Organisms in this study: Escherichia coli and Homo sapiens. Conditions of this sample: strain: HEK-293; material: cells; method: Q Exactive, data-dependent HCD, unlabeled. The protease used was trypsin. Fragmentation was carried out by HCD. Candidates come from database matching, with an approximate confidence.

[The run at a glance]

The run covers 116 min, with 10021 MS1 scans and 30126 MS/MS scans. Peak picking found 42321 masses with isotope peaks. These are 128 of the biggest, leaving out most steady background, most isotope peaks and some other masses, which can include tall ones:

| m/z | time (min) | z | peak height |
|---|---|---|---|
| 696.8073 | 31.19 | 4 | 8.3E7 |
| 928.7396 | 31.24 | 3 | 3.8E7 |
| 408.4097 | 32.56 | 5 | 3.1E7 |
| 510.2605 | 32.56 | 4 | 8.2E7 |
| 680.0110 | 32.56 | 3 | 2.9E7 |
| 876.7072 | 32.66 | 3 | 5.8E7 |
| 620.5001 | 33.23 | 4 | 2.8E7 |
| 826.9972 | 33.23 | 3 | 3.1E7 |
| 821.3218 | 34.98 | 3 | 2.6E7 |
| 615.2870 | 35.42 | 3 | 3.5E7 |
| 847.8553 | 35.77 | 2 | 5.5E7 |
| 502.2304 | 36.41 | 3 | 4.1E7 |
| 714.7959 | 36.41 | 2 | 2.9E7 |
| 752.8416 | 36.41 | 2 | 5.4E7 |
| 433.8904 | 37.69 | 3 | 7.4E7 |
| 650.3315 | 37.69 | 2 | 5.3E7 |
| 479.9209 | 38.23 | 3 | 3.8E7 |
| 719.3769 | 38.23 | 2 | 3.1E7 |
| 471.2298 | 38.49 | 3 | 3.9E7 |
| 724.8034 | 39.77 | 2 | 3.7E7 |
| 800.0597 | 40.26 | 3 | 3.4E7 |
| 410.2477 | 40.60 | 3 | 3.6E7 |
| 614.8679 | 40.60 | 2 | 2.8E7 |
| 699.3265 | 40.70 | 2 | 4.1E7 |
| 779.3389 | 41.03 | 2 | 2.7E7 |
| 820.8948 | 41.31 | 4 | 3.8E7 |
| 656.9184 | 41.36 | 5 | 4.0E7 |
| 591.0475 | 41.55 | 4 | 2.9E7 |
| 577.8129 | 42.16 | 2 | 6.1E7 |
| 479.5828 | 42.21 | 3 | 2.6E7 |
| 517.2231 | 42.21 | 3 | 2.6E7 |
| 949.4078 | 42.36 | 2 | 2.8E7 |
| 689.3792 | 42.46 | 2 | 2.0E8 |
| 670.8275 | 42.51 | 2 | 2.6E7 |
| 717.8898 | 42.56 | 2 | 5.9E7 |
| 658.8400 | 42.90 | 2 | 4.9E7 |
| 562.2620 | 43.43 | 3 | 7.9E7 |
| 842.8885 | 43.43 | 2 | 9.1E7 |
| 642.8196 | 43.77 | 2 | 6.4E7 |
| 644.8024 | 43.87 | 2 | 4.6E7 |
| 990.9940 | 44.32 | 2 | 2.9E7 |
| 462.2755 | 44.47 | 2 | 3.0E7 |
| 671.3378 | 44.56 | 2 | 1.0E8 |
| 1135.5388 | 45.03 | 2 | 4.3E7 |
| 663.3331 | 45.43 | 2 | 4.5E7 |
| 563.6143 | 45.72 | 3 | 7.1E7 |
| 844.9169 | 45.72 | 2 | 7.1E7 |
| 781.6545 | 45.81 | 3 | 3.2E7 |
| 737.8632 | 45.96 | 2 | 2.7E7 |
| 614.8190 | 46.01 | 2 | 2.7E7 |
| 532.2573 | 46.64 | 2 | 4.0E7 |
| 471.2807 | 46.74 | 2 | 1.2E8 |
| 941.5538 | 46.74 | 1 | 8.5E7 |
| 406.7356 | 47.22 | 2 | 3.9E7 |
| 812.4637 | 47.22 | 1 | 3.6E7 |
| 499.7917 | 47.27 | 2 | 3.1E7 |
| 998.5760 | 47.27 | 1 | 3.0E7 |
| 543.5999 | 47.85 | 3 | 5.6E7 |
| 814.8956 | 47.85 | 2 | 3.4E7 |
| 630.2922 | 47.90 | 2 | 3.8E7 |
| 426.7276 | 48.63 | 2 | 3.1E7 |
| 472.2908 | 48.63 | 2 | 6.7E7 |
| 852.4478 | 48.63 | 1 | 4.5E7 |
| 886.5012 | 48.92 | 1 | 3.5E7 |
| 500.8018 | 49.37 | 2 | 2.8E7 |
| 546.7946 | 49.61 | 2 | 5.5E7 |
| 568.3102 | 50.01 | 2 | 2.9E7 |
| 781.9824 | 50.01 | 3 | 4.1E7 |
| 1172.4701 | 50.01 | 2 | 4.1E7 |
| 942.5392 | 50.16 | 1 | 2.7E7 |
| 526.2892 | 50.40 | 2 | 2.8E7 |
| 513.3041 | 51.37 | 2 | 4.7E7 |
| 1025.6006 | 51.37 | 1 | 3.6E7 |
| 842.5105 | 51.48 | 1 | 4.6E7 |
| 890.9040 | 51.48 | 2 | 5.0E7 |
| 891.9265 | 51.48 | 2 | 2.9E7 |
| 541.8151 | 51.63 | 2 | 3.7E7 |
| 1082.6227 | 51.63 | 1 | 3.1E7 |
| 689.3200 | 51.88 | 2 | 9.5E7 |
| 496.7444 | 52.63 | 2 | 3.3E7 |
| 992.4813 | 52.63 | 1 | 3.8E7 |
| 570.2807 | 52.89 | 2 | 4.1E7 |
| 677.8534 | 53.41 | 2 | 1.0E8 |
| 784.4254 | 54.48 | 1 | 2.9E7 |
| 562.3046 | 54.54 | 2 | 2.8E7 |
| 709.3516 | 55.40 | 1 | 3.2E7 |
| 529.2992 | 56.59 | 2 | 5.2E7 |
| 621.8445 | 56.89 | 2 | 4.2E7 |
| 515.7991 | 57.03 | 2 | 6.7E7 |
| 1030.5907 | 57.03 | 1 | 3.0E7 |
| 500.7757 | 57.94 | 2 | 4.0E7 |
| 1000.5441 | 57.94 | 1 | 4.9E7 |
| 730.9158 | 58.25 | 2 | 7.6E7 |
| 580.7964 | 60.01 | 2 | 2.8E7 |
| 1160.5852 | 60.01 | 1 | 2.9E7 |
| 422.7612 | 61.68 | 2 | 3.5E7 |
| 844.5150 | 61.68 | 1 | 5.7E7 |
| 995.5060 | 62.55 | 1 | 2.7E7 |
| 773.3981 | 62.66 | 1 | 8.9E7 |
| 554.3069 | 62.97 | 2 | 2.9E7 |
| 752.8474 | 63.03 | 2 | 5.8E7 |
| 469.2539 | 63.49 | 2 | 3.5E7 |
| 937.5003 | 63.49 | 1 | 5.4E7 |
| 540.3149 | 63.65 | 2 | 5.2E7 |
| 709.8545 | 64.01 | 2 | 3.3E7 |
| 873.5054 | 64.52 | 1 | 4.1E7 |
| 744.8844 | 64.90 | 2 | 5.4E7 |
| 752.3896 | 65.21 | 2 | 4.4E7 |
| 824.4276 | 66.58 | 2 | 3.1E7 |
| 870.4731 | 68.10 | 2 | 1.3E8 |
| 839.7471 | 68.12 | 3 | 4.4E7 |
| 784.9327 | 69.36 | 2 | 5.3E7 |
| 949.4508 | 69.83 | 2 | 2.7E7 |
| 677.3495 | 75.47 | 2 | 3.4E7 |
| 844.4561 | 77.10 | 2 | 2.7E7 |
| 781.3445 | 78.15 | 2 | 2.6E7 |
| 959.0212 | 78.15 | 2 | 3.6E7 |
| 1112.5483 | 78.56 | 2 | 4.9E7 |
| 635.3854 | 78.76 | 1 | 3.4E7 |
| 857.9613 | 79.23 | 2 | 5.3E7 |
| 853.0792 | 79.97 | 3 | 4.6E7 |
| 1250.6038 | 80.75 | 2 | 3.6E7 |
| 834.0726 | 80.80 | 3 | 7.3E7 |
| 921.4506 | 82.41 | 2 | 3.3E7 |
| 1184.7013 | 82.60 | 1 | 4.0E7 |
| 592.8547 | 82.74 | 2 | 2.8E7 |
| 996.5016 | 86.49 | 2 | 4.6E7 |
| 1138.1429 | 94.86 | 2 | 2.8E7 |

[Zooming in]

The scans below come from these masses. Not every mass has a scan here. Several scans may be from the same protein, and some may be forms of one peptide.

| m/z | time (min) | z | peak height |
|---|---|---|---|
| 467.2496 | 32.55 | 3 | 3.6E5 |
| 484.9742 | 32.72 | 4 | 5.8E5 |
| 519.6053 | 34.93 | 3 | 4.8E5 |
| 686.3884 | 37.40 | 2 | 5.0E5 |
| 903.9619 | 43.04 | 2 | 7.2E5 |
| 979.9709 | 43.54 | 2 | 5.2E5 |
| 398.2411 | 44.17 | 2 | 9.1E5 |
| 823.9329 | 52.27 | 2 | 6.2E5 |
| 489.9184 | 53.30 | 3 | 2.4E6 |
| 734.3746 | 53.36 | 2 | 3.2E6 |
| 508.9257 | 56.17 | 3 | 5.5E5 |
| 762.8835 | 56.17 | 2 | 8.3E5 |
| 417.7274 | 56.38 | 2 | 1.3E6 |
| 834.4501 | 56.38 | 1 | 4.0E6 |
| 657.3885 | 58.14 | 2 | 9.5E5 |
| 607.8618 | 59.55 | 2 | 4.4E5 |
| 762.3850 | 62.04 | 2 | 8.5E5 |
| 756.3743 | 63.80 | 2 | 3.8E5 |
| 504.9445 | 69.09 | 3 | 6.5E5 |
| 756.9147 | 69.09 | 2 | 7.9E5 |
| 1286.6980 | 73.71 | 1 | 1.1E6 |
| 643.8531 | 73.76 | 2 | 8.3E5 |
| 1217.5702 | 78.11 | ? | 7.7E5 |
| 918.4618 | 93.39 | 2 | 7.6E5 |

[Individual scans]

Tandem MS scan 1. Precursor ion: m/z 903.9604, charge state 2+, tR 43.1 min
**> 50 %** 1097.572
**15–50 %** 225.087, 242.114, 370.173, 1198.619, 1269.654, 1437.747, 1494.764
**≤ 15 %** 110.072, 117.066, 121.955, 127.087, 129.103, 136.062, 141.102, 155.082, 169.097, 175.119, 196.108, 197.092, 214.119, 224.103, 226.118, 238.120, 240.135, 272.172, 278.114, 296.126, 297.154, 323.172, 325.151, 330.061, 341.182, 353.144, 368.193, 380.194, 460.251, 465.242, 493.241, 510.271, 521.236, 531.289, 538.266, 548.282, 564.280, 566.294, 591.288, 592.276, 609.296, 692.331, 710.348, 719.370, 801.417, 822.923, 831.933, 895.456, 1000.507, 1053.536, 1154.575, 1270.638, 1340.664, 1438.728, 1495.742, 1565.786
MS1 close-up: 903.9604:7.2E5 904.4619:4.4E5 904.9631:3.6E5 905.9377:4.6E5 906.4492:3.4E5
Labelled peaks: [(175.119, "y1"), (272.172, "y2"), (460.251, "y4"), (531.289, "y5"), (801.417, "y8"), (465.242, "y9^2"), (1000.507, "y10"), (1097.572, "y11"), (1198.619, "y12"), (1269.654, "y13"), (1437.747, "y15"), (719.370, "y15^2"), (1494.764, "y16"), (1565.786, "y17"), (831.933, "y18^2"), (242.114, "b2"), (370.173, "b4"), (538.266, "b6"), (609.296, "b7"), (710.348, "b8"), (822.923, "y18-18^2"), (224.103, "b2-18"), (591.288, "b7-18"), (692.331, "b8-18"), (117.066, "a1"), (214.119, "a2"), (510.271, "a6"), (895.456, "parent-17^2"), (127.087, "internal GP-28"), (141.102, "internal PA-28"), (155.082, "internal GP"), (169.097, "internal PA"), (226.118, "internal PAG"), (240.135, "internal PAA"), (297.154, "internal PAQ"), (323.172, "internal PAGP"), (341.182, "internal PAAT"), (368.193, "internal PAQA")]
Putative peptide: [Carbamidomethyl]-SPAGPAATPAQAQAASTPR
Conf.: 0.60

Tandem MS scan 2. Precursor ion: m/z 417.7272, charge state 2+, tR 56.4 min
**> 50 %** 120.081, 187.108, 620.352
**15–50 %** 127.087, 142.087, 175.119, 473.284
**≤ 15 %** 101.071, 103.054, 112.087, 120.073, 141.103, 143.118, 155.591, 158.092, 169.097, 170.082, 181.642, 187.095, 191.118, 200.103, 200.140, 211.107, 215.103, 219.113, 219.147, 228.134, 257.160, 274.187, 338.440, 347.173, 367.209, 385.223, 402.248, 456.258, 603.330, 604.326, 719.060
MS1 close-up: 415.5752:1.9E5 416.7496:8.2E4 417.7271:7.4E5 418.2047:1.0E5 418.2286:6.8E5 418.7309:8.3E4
Labelled peaks: [(175.119, "y1"), (274.187, "y2"), (402.248, "y3"), (473.284, "y4"), (620.352, "y5"), (215.103, "b2"), (158.092, "y1-17"), (257.160, "y2-17"), (385.223, "y3-17"), (456.258, "y4-17"), (603.330, "y5-17"), (187.108, "a2"), (191.118, "internal FA-28"), (200.103, "internal AQ"), (200.140, "internal QV-28"), (219.113, "internal FA"), (228.134, "internal QV"), (347.173, "internal FAQ"), (101.071, "immonium Q"), (112.087, "immonium R-17"), (120.081, "immonium F")]
Putative peptide: DVFAQVR
Conf.: 0.99

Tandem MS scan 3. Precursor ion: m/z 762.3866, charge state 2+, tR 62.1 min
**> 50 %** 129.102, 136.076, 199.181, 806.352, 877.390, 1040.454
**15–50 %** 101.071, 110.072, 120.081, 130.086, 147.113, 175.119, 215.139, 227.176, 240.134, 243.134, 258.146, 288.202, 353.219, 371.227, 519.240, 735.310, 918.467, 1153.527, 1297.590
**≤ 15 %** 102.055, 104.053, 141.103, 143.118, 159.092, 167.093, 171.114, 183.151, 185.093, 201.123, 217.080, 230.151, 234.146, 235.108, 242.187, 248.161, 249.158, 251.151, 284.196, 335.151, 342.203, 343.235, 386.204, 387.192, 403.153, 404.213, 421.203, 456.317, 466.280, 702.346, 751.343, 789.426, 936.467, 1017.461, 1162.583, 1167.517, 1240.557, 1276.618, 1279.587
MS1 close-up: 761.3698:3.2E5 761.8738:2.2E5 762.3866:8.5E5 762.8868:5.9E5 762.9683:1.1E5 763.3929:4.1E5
Labelled peaks: [(147.113, "y1"), (404.213, "y3"), (519.240, "y4"), (735.310, "y6"), (806.352, "y7"), (877.390, "y8"), (1040.454, "y9"), (1153.527, "y10"), (1240.557, "y11"), (1297.590, "y12"), (227.176, "b2"), (284.196, "b3"), (371.227, "b4"), (129.102, "y1-18"), (130.086, "y1-17"), (258.146, "y2-18"), (386.204, "y3-18"), (387.192, "y3-17"), (1279.587, "y12-18"), (353.219, "b4-18"), (199.181, "a2"), (343.235, "a4"), (143.118, "internal LG-28"), (171.114, "internal LG"), (201.123, "internal SL"), (217.080, "internal SE"), (235.108, "internal YA"), (101.071, "immonium Q"), (102.055, "immonium E"), (136.076, "immonium Y")]
Putative peptide: ILGSLYAASEDQEK
Conf.: 0.99

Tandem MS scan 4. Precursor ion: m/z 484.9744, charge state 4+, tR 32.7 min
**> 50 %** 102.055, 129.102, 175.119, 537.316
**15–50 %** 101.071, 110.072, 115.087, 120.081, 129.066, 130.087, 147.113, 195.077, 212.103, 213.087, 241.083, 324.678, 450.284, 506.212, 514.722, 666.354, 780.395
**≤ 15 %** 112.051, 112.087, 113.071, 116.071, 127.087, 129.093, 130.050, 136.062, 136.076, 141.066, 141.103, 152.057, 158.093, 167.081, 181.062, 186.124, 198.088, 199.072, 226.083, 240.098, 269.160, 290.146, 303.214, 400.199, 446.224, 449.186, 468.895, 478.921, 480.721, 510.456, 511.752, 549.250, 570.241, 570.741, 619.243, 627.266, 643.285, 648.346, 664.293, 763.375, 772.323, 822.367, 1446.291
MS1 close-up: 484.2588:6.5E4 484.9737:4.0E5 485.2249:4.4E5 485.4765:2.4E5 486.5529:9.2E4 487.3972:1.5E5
Labelled peaks: [(175.119, "y1"), (303.214, "y2"), (450.284, "y3"), (537.316, "y4"), (269.160, "y4^2"), (666.354, "y5"), (780.395, "y6"), (511.752, "y9^2"), (158.093, "y1-17"), (648.346, "y5-18"), (324.678, "y5-18^2"), (763.375, "y6-17"), (446.224, "y7-17^2"), (240.098, "b2-18"), (241.083, "b2-17"), (449.186, "b7-18^2"), (506.212, "b9-18^2"), (570.241, "b10-18^2"), (570.741, "b10-17^2"), (627.266, "b11-18^2"), (101.071, "a1"), (480.721, "parent-17^4"), (102.055, "immonium E"), (112.087, "immonium R-17"), (120.081, "immonium F")]
Putative peptide: QEEERQDGGQNESFKR
Conf.: 0.90

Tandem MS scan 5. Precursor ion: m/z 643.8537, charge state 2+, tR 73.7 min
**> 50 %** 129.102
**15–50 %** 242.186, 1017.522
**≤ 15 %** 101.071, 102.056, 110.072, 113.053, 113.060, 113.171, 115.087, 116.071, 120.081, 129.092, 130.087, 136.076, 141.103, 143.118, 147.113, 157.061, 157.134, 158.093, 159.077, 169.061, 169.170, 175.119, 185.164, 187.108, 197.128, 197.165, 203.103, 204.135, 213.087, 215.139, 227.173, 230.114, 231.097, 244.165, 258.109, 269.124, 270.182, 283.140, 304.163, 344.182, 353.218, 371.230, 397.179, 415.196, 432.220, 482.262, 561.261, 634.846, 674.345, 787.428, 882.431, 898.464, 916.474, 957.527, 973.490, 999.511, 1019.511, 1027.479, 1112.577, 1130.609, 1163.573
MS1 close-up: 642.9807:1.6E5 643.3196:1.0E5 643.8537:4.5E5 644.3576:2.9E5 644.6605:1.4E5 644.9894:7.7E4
Labelled peaks: [(175.119, "y1"), (304.163, "y2"), (432.220, "y3"), (561.261, "y4"), (674.345, "y5"), (787.428, "y6"), (916.474, "y7"), (1017.522, "y8"), (1130.609, "y9"), (270.182, "b2"), (371.230, "b3"), (1112.577, "b9"), (158.093, "y1-17"), (415.196, "y3-17"), (898.464, "y7-18"), (999.511, "y8-18"), (353.218, "b3-18"), (482.262, "b4-18"), (129.102, "a1"), (242.186, "a2"), (634.846, "parent-18^2"), (197.128, "internal LT-18"), (203.103, "internal TE-28"), (213.087, "internal TE-18"), (215.139, "internal LT"), (227.173, "internal LL"), (230.114, "internal EQ-28"), (231.097, "internal TE"), (258.109, "internal EQ"), (344.182, "internal LTE"), (101.071, "immonium Q"), (102.056, "immonium E")]
Putative peptide: [Carbamidomethyl]-VLTELLEQER
Conf.: 0.85

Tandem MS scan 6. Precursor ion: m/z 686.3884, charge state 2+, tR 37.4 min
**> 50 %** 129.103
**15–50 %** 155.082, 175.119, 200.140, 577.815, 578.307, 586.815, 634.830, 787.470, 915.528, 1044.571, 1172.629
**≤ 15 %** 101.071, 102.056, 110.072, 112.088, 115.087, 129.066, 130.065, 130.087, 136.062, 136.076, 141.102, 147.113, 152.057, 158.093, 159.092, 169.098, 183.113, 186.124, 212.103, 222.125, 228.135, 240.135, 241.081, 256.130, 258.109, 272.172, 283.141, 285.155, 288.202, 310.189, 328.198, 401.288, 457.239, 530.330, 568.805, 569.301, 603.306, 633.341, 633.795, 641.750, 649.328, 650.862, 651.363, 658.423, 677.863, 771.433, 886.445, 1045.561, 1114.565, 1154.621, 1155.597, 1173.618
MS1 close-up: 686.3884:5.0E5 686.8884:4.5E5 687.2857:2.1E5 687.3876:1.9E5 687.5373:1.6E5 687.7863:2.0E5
Labelled peaks: [(175.119, "y1"), (288.202, "y2"), (401.288, "y3"), (530.330, "y4"), (658.423, "y5"), (787.470, "y6"), (915.528, "y7"), (1044.571, "y8"), (1172.629, "y9"), (586.815, "y9^2"), (650.862, "y10^2"), (200.140, "b2"), (328.198, "b3"), (457.239, "b4"), (158.093, "y1-17"), (1154.621, "y9-18"), (1155.597, "y9-17"), (577.815, "y9-18^2"), (578.307, "y9-17^2"), (183.113, "b2-17"), (310.189, "b3-18"), (258.109, "internal QE"), (101.071, "immonium Q"), (102.056, "immonium E"), (112.088, "immonium R-17"), (651.363, "y10^2 isotope")]
Putative peptide: AKQEQEKELLR
Conf.: 0.99

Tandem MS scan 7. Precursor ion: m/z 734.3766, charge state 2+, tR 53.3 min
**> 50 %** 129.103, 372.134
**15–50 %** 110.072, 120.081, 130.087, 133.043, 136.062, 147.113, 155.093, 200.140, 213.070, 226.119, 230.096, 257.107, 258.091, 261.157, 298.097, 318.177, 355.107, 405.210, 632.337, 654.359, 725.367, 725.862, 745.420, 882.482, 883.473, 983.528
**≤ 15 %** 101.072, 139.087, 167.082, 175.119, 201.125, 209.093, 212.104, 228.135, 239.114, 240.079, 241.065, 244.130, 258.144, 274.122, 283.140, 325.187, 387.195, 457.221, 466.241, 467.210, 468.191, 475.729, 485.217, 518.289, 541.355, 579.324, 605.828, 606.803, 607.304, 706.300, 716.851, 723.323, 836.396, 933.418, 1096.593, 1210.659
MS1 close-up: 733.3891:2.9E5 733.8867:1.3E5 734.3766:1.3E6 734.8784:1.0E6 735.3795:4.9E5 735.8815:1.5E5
Labelled peaks: [(147.113, "y1"), (261.157, "y2"), (318.177, "y3"), (405.210, "y4"), (518.289, "y5"), (632.337, "y6"), (745.420, "y7"), (882.482, "y8"), (983.528, "y9"), (1210.659, "y11"), (605.828, "y11^2"), (654.359, "y12^2"), (258.091, "b2"), (372.134, "b3"), (485.217, "b4"), (723.323, "b6"), (475.729, "b8^2"), (129.103, "y1-18"), (130.087, "y1-17"), (244.130, "y2-17"), (387.195, "y4-18"), (240.079, "b2-18"), (355.107, "b3-17"), (467.210, "b4-18"), (468.191, "b4-17"), (706.300, "b6-17"), (933.418, "b8-17"), (133.043, "a1"), (230.096, "a2"), (457.221, "a4"), (725.367, "parent-18^2"), (725.862, "parent-17^2"), (200.140, "internal NL-28"), (201.125, "internal LS"), (212.104, "internal PN"), (228.135, "internal NL"), (239.114, "internal TH"), (258.144, "internal LSG"), (325.187, "internal PNL"), (466.241, "internal NLTH"), (110.072, "immonium H")]
Putative peptide: C[Carbamidomethyl]PNLTHLNLSGNK
Conf.: 0.99

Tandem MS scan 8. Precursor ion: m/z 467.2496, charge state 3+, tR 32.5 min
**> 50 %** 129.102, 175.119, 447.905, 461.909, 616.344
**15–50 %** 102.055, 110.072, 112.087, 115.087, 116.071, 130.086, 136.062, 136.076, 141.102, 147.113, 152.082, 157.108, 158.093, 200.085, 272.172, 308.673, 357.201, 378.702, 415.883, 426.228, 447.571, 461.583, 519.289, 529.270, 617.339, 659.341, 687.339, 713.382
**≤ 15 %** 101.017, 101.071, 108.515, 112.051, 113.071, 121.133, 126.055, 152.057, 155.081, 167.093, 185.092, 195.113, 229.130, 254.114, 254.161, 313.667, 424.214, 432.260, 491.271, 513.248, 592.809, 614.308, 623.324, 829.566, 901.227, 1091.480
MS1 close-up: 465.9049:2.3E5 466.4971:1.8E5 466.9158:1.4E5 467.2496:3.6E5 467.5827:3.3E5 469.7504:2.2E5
Labelled peaks: [(175.119, "y1"), (432.260, "y4"), (519.289, "y5"), (616.344, "y6"), (308.673, "y6^2"), (713.382, "y7"), (357.201, "y7^2"), (529.270, "b4"), (687.339, "b6"), (157.108, "y1-18"), (158.093, "y1-17"), (229.130, "y2-17"), (102.055, "immonium E"), (112.087, "immonium R-17")]
Putative peptide: KREDSAPPSSVAR
Conf.: 0.99

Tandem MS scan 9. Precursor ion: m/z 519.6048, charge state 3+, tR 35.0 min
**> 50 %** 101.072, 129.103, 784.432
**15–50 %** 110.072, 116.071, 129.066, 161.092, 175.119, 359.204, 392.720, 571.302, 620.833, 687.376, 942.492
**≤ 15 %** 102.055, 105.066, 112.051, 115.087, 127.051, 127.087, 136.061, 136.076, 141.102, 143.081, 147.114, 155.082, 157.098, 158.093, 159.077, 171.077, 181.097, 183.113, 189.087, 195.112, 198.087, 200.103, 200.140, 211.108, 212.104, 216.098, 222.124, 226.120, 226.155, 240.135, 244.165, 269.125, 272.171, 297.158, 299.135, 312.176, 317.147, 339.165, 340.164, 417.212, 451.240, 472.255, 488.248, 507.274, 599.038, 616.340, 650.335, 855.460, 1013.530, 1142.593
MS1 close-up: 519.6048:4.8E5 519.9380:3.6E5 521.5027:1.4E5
Labelled peaks: [(175.119, "y1"), (272.171, "y2"), (359.204, "y3"), (488.248, "y4"), (616.340, "y5"), (687.376, "y6"), (784.432, "y7"), (392.720, "y7^2"), (855.460, "y8"), (942.492, "y9"), (1013.530, "y10"), (507.274, "y10^2"), (571.302, "y12^2"), (620.833, "y13^2"), (189.087, "b2"), (317.147, "b3"), (158.093, "y1-17"), (171.077, "b2-18"), (299.135, "b3-18"), (161.092, "a2"), (115.087, "internal AA-28"), (129.066, "internal GA"), (129.103, "internal VG-28"), (143.081, "internal AA"), (157.098, "internal VG"), (159.077, "internal AS"), (198.087, "internal SQ-18"), (200.103, "internal GAA"), (200.140, "internal AK"), (216.098, "internal SQ"), (240.135, "internal APA"), (101.072, "immonium Q"), (102.055, "immonium E")]
Putative peptide: TSQVGAASAPAKESPR
Conf.: 0.99

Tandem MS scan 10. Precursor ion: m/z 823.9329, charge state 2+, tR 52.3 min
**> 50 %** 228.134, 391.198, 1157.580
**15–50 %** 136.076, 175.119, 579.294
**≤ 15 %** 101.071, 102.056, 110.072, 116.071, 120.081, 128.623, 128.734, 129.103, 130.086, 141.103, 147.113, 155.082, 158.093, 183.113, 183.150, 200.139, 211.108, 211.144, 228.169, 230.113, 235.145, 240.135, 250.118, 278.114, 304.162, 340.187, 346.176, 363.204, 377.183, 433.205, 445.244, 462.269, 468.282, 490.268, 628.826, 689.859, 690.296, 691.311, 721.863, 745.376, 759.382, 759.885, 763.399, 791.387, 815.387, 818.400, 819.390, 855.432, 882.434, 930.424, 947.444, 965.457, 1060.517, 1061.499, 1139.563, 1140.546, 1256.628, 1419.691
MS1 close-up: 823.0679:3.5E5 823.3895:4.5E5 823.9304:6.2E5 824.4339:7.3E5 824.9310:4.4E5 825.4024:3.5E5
Labelled peaks: [(175.119, "y1"), (304.162, "y2"), (433.205, "y3"), (818.400, "y6"), (947.444, "y7"), (1157.580, "y9"), (579.294, "y9^2"), (628.826, "y10^2"), (228.134, "b2"), (391.198, "b3"), (490.268, "b4"), (158.093, "y1-17"), (930.424, "y7-17"), (1139.563, "y9-18"), (1140.546, "y9-17"), (211.108, "b2-17"), (200.139, "a2"), (363.204, "a3"), (462.269, "a4"), (183.150, "internal PL-28"), (211.144, "internal PL"), (250.118, "internal NY-28"), (278.114, "internal NY"), (340.187, "internal PLE"), (377.183, "internal NYV"), (468.282, "internal PLEK"), (101.071, "immonium Q"), (102.056, "immonium E"), (136.076, "immonium Y")]
Putative peptide: LNYVPLEKQEEER
Conf.: 0.90

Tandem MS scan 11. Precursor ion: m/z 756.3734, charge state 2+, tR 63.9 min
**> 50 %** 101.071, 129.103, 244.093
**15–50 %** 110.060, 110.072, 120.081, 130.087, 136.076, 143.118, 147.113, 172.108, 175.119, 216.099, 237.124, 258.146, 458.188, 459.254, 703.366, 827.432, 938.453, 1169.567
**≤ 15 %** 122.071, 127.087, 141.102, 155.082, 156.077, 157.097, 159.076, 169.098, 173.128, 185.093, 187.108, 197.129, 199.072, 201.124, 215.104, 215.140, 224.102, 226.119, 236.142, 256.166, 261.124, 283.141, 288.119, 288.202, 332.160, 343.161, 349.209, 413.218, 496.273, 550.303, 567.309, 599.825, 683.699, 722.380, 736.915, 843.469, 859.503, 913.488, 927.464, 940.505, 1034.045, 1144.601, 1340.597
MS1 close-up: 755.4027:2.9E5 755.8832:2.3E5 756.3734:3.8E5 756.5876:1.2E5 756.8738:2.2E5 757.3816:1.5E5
Labelled peaks: [(147.113, "y1"), (349.209, "y3"), (496.273, "y4"), (567.309, "y5"), (827.432, "y7"), (244.093, "b2"), (343.161, "b3"), (458.188, "b4"), (129.103, "y1-18"), (130.087, "y1-17"), (938.453, "y8-17"), (101.071, "a1"), (216.099, "a2"), (187.108, "internal DV-28"), (215.104, "internal DV"), (226.119, "internal QP"), (261.124, "internal PY"), (332.160, "internal PYA"), (120.081, "immonium F"), (136.076, "immonium Y")]
Putative peptide: [Carbamidomethyl]-ADVDVQPYAFTTK
Conf.: 0.70

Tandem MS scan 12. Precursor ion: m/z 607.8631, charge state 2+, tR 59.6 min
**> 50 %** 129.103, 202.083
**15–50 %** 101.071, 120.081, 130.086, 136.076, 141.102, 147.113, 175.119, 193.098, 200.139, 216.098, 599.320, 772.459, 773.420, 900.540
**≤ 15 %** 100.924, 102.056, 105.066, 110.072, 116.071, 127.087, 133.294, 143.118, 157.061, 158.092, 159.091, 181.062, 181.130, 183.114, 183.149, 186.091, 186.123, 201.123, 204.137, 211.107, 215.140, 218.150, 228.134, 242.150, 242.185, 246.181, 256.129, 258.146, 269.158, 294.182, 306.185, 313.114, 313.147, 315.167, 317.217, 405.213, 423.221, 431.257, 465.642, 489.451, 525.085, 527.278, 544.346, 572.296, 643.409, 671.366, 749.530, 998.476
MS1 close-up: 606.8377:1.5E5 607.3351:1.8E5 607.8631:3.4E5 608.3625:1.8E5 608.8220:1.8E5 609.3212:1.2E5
Labelled peaks: [(147.113, "y1"), (246.181, "y2"), (317.217, "y3"), (431.257, "y4"), (544.346, "y5"), (643.409, "y6"), (772.459, "y7"), (900.540, "y8"), (202.083, "b2"), (315.167, "b3"), (572.296, "b5"), (671.366, "b6"), (129.103, "y1-18"), (130.086, "y1-17"), (102.056, "immonium E")]
Putative peptide: SNLKEVLNAVK
Conf.: 0.99

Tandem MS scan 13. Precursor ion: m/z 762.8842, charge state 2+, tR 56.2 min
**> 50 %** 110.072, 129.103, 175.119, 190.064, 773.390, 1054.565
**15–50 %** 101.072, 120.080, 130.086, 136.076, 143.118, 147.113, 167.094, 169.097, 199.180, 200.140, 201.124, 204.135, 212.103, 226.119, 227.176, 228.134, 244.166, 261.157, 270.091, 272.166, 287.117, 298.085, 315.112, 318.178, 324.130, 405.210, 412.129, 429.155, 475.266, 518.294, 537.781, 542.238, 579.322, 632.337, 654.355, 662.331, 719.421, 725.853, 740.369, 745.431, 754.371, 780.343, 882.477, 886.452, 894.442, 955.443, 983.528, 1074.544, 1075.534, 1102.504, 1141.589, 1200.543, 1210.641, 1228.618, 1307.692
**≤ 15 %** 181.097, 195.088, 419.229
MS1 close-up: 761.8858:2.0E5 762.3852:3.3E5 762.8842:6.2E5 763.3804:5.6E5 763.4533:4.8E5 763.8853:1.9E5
Relative to scan 7, this peptide measures about 57.02 Da heavier. The peaks in common include scan 7's y4, y5, y6, y7, y8, y9, y11 and y12^2. Moved by the same mass: scan 7's b2 to 315.112, b3 to 429.155, b4 to 542.238, b6 to 780.343.
Labelled peaks: [(147.113, "y1"), (261.157, "y2"), (318.178, "y3"), (405.210, "y4"), (518.294, "y5"), (632.337, "y6"), (745.431, "y7"), (882.477, "y8"), (983.528, "y9"), (1210.641, "y11"), (1307.692, "y12"), (654.355, "y12^2"), (315.112, "b2"), (429.155, "b3"), (542.238, "b4"), (780.343, "b6"), (129.103, "y1-18"), (130.086, "y1-17"), (412.129, "b3-17"), (190.064, "a1"), (287.117, "a2"), (754.371, "parent-17^2"), (110.072, "immonium H")]
Putative peptide: [Carbamidomethyl]-C[Carbamidomethyl]PNLTHLNLSGNK
Conf.: 0.90

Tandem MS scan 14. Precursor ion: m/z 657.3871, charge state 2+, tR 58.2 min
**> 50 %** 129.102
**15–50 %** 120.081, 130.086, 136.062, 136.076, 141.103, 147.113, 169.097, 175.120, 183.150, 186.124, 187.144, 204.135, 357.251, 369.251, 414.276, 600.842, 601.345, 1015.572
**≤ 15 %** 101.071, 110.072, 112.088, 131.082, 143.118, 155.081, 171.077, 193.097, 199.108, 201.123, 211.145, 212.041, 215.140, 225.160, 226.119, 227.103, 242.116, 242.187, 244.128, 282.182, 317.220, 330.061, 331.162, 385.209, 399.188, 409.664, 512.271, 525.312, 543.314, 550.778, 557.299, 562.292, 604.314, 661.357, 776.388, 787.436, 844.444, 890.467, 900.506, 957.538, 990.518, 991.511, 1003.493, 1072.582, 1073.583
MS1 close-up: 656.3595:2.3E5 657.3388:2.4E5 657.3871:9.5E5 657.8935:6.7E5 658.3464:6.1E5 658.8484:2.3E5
Labelled peaks: [(147.113, "y1"), (357.251, "y3"), (543.314, "y4"), (1072.582, "y9"), (600.842, "y10^2"), (242.187, "b2"), (957.538, "b8"), (129.102, "y1-18"), (130.086, "y1-17"), (525.312, "y4-18"), (225.160, "b2-17"), (601.345, "y10^2 isotope"), (1073.583, "y9 isotope")]
Putative peptide: IKDLSTIE[Carbamidomethyl]PLK
Conf.: 0.20
Also possible: LKDISTLE[Carbamidomethyl]PLK (0.20); IKDLSTIEPLK[Carbamidomethyl] (0.05)

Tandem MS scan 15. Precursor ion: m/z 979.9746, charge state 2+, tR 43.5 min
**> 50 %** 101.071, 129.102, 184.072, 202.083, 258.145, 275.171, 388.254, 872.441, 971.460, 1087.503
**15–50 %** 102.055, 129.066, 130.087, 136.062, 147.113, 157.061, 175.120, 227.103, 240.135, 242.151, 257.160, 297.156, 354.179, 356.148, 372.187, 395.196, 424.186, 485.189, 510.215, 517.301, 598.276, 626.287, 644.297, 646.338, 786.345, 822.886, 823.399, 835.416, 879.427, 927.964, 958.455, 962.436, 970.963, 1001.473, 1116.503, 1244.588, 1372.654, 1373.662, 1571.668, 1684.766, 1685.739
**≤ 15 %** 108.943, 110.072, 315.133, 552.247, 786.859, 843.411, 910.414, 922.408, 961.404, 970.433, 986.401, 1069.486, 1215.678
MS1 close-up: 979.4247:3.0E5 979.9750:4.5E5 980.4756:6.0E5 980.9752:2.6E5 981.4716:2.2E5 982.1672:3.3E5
Labelled peaks: [(147.113, "y1"), (275.171, "y2"), (388.254, "y3"), (517.301, "y4"), (646.338, "y5"), (872.441, "y7"), (1001.473, "y8"), (1116.503, "y9"), (1244.588, "y10"), (1372.654, "y12"), (822.886, "y15^2"), (879.427, "y16^2"), (202.083, "b2"), (372.187, "b4"), (644.297, "b7"), (958.455, "b10"), (1087.503, "b11"), (1571.668, "b15"), (786.345, "b15^2"), (1684.766, "b16"), (129.102, "y1-18"), (130.087, "y1-17"), (257.160, "y2-18"), (258.145, "y2-17"), (184.072, "b2-18"), (297.156, "b3-18"), (354.179, "b4-18"), (626.287, "b7-18"), (1069.486, "b11-18"), (970.963, "parent-18^2"), (971.460, "parent-17^2"), (129.066, "internal GA"), (227.103, "internal EP"), (242.151, "internal LQ"), (485.189, "internal EPEE"), (101.071, "immonium Q"), (102.055, "immonium E"), (1373.662, "y12 isotope")]
Putative peptide: [Carbamidomethyl]-GSLGSQGAKDEPEEELQK
Conf.: 0.70

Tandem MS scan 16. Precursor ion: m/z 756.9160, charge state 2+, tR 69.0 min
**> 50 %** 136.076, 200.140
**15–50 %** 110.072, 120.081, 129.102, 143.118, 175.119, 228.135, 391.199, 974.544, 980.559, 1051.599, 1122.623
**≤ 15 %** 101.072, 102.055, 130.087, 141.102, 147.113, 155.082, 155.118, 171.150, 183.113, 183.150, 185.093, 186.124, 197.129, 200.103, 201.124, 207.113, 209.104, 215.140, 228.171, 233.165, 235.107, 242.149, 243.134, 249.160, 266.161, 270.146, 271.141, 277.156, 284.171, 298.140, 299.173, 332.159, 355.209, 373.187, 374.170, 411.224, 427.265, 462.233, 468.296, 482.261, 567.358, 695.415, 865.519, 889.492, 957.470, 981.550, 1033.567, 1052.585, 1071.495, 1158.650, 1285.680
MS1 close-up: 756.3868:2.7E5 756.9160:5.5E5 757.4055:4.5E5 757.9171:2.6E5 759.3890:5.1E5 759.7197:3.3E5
Labelled peaks: [(147.113, "y1"), (284.171, "y2"), (355.209, "y3"), (468.296, "y4"), (567.358, "y5"), (695.415, "y7"), (865.519, "y9"), (980.559, "y10"), (1051.599, "y11"), (1122.623, "y12"), (1285.680, "y13"), (228.135, "b2"), (391.199, "b3"), (462.233, "b4"), (129.102, "y1-18"), (130.087, "y1-17"), (266.161, "y2-18"), (482.261, "y10-17^2"), (373.187, "b3-18"), (374.170, "b3-17"), (200.140, "a2"), (207.113, "internal YA-28"), (209.104, "internal AH"), (235.107, "internal YA"), (242.149, "internal IGA"), (249.160, "internal LY-28"), (277.156, "internal LY"), (299.173, "internal GIGA"), (110.072, "immonium H"), (136.076, "immonium Y")]
Putative peptide: NLYAAN[Deamidated]GIGAVLAHK
Conf.: 0.99

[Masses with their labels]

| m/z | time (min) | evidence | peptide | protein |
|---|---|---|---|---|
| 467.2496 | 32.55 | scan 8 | KREDSAPPSSVAR | GTPBP4 |
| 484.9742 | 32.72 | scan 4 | QEEERQDGGQNESFKR | DDX46 |
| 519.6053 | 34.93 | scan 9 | TSQVGAASAPAKESPR | TCOF1 |
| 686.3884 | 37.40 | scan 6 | AKQEQEKELLR | CTR9 |
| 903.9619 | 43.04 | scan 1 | [Carbamidomethyl]-SPAGPAATPAQAQAASTPR (uncertain) | TCOF1, if the peptide is right |
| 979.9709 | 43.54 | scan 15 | [Carbamidomethyl]-GSLGSQGAKDEPEEELQK (uncertain) | TCOF1, if the peptide is right |
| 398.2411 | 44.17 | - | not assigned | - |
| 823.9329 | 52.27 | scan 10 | LNYVPLEKQEEER | DDX46 |
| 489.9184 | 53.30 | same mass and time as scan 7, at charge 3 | C[Carbamidomethyl]PNLTHLNLSGNK | ANP32A |
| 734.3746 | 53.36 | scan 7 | C[Carbamidomethyl]PNLTHLNLSGNK | ANP32A |
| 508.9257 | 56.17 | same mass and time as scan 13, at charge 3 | [Carbamidomethyl]-C[Carbamidomethyl]PNLTHLNLSGNK | ANP32A |
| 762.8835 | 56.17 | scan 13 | [Carbamidomethyl]-C[Carbamidomethyl]PNLTHLNLSGNK | ANP32A |
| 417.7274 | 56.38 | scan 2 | DVFAQVR | CTR9 |
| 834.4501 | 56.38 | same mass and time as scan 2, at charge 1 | DVFAQVR | CTR9 |
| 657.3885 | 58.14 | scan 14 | IKDLSTIE[Carbamidomethyl]PLK (only a guess) | ANP32A (or a close relative), if the peptide is right |
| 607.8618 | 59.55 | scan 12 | SNLKEVLNAVK | CTR9 |
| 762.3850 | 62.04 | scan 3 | ILGSLYAASEDQEK | CTR9 |
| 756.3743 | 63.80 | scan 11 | [Carbamidomethyl]-ADVDVQPYAFTTK (uncertain) | GTPBP4, if the peptide is right |
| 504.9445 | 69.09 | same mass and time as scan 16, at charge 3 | NLYAAN[Deamidated]GIGAVLAHK | CTR9 |
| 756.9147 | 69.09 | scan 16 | NLYAAN[Deamidated]GIGAVLAHK | CTR9 |
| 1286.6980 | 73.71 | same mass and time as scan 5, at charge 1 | [Carbamidomethyl]-VLTELLEQER | TCOF1 |
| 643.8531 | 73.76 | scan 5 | [Carbamidomethyl]-VLTELLEQER | TCOF1 |
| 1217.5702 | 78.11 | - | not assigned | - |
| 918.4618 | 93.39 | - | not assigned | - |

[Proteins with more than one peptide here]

- Scans 2, 3, 6, 12 and 16: 5 peptides of RNA polymerase-associated protein CTR9 homolog (CTR9, Q6PD62, Homo sapiens). These scans cover residues 380-393, 646-660, 668-674, 774-784 and 843-853 of its 1173 residues.
- Scans 4 and 10: 2 peptides of Probable ATP-dependent RNA helicase DDX46 (DDX46, Q7L014, Homo sapiens). These scans cover residues 908-931 of its 1031 residues.
- Scans 5 and 9: 2 peptides of Treacle protein (TCOF1, Q13428, Homo sapiens). These scans cover residues 368-383 and 1318-1327 of its 1488 residues. Scans 1 and 15 may belong here too.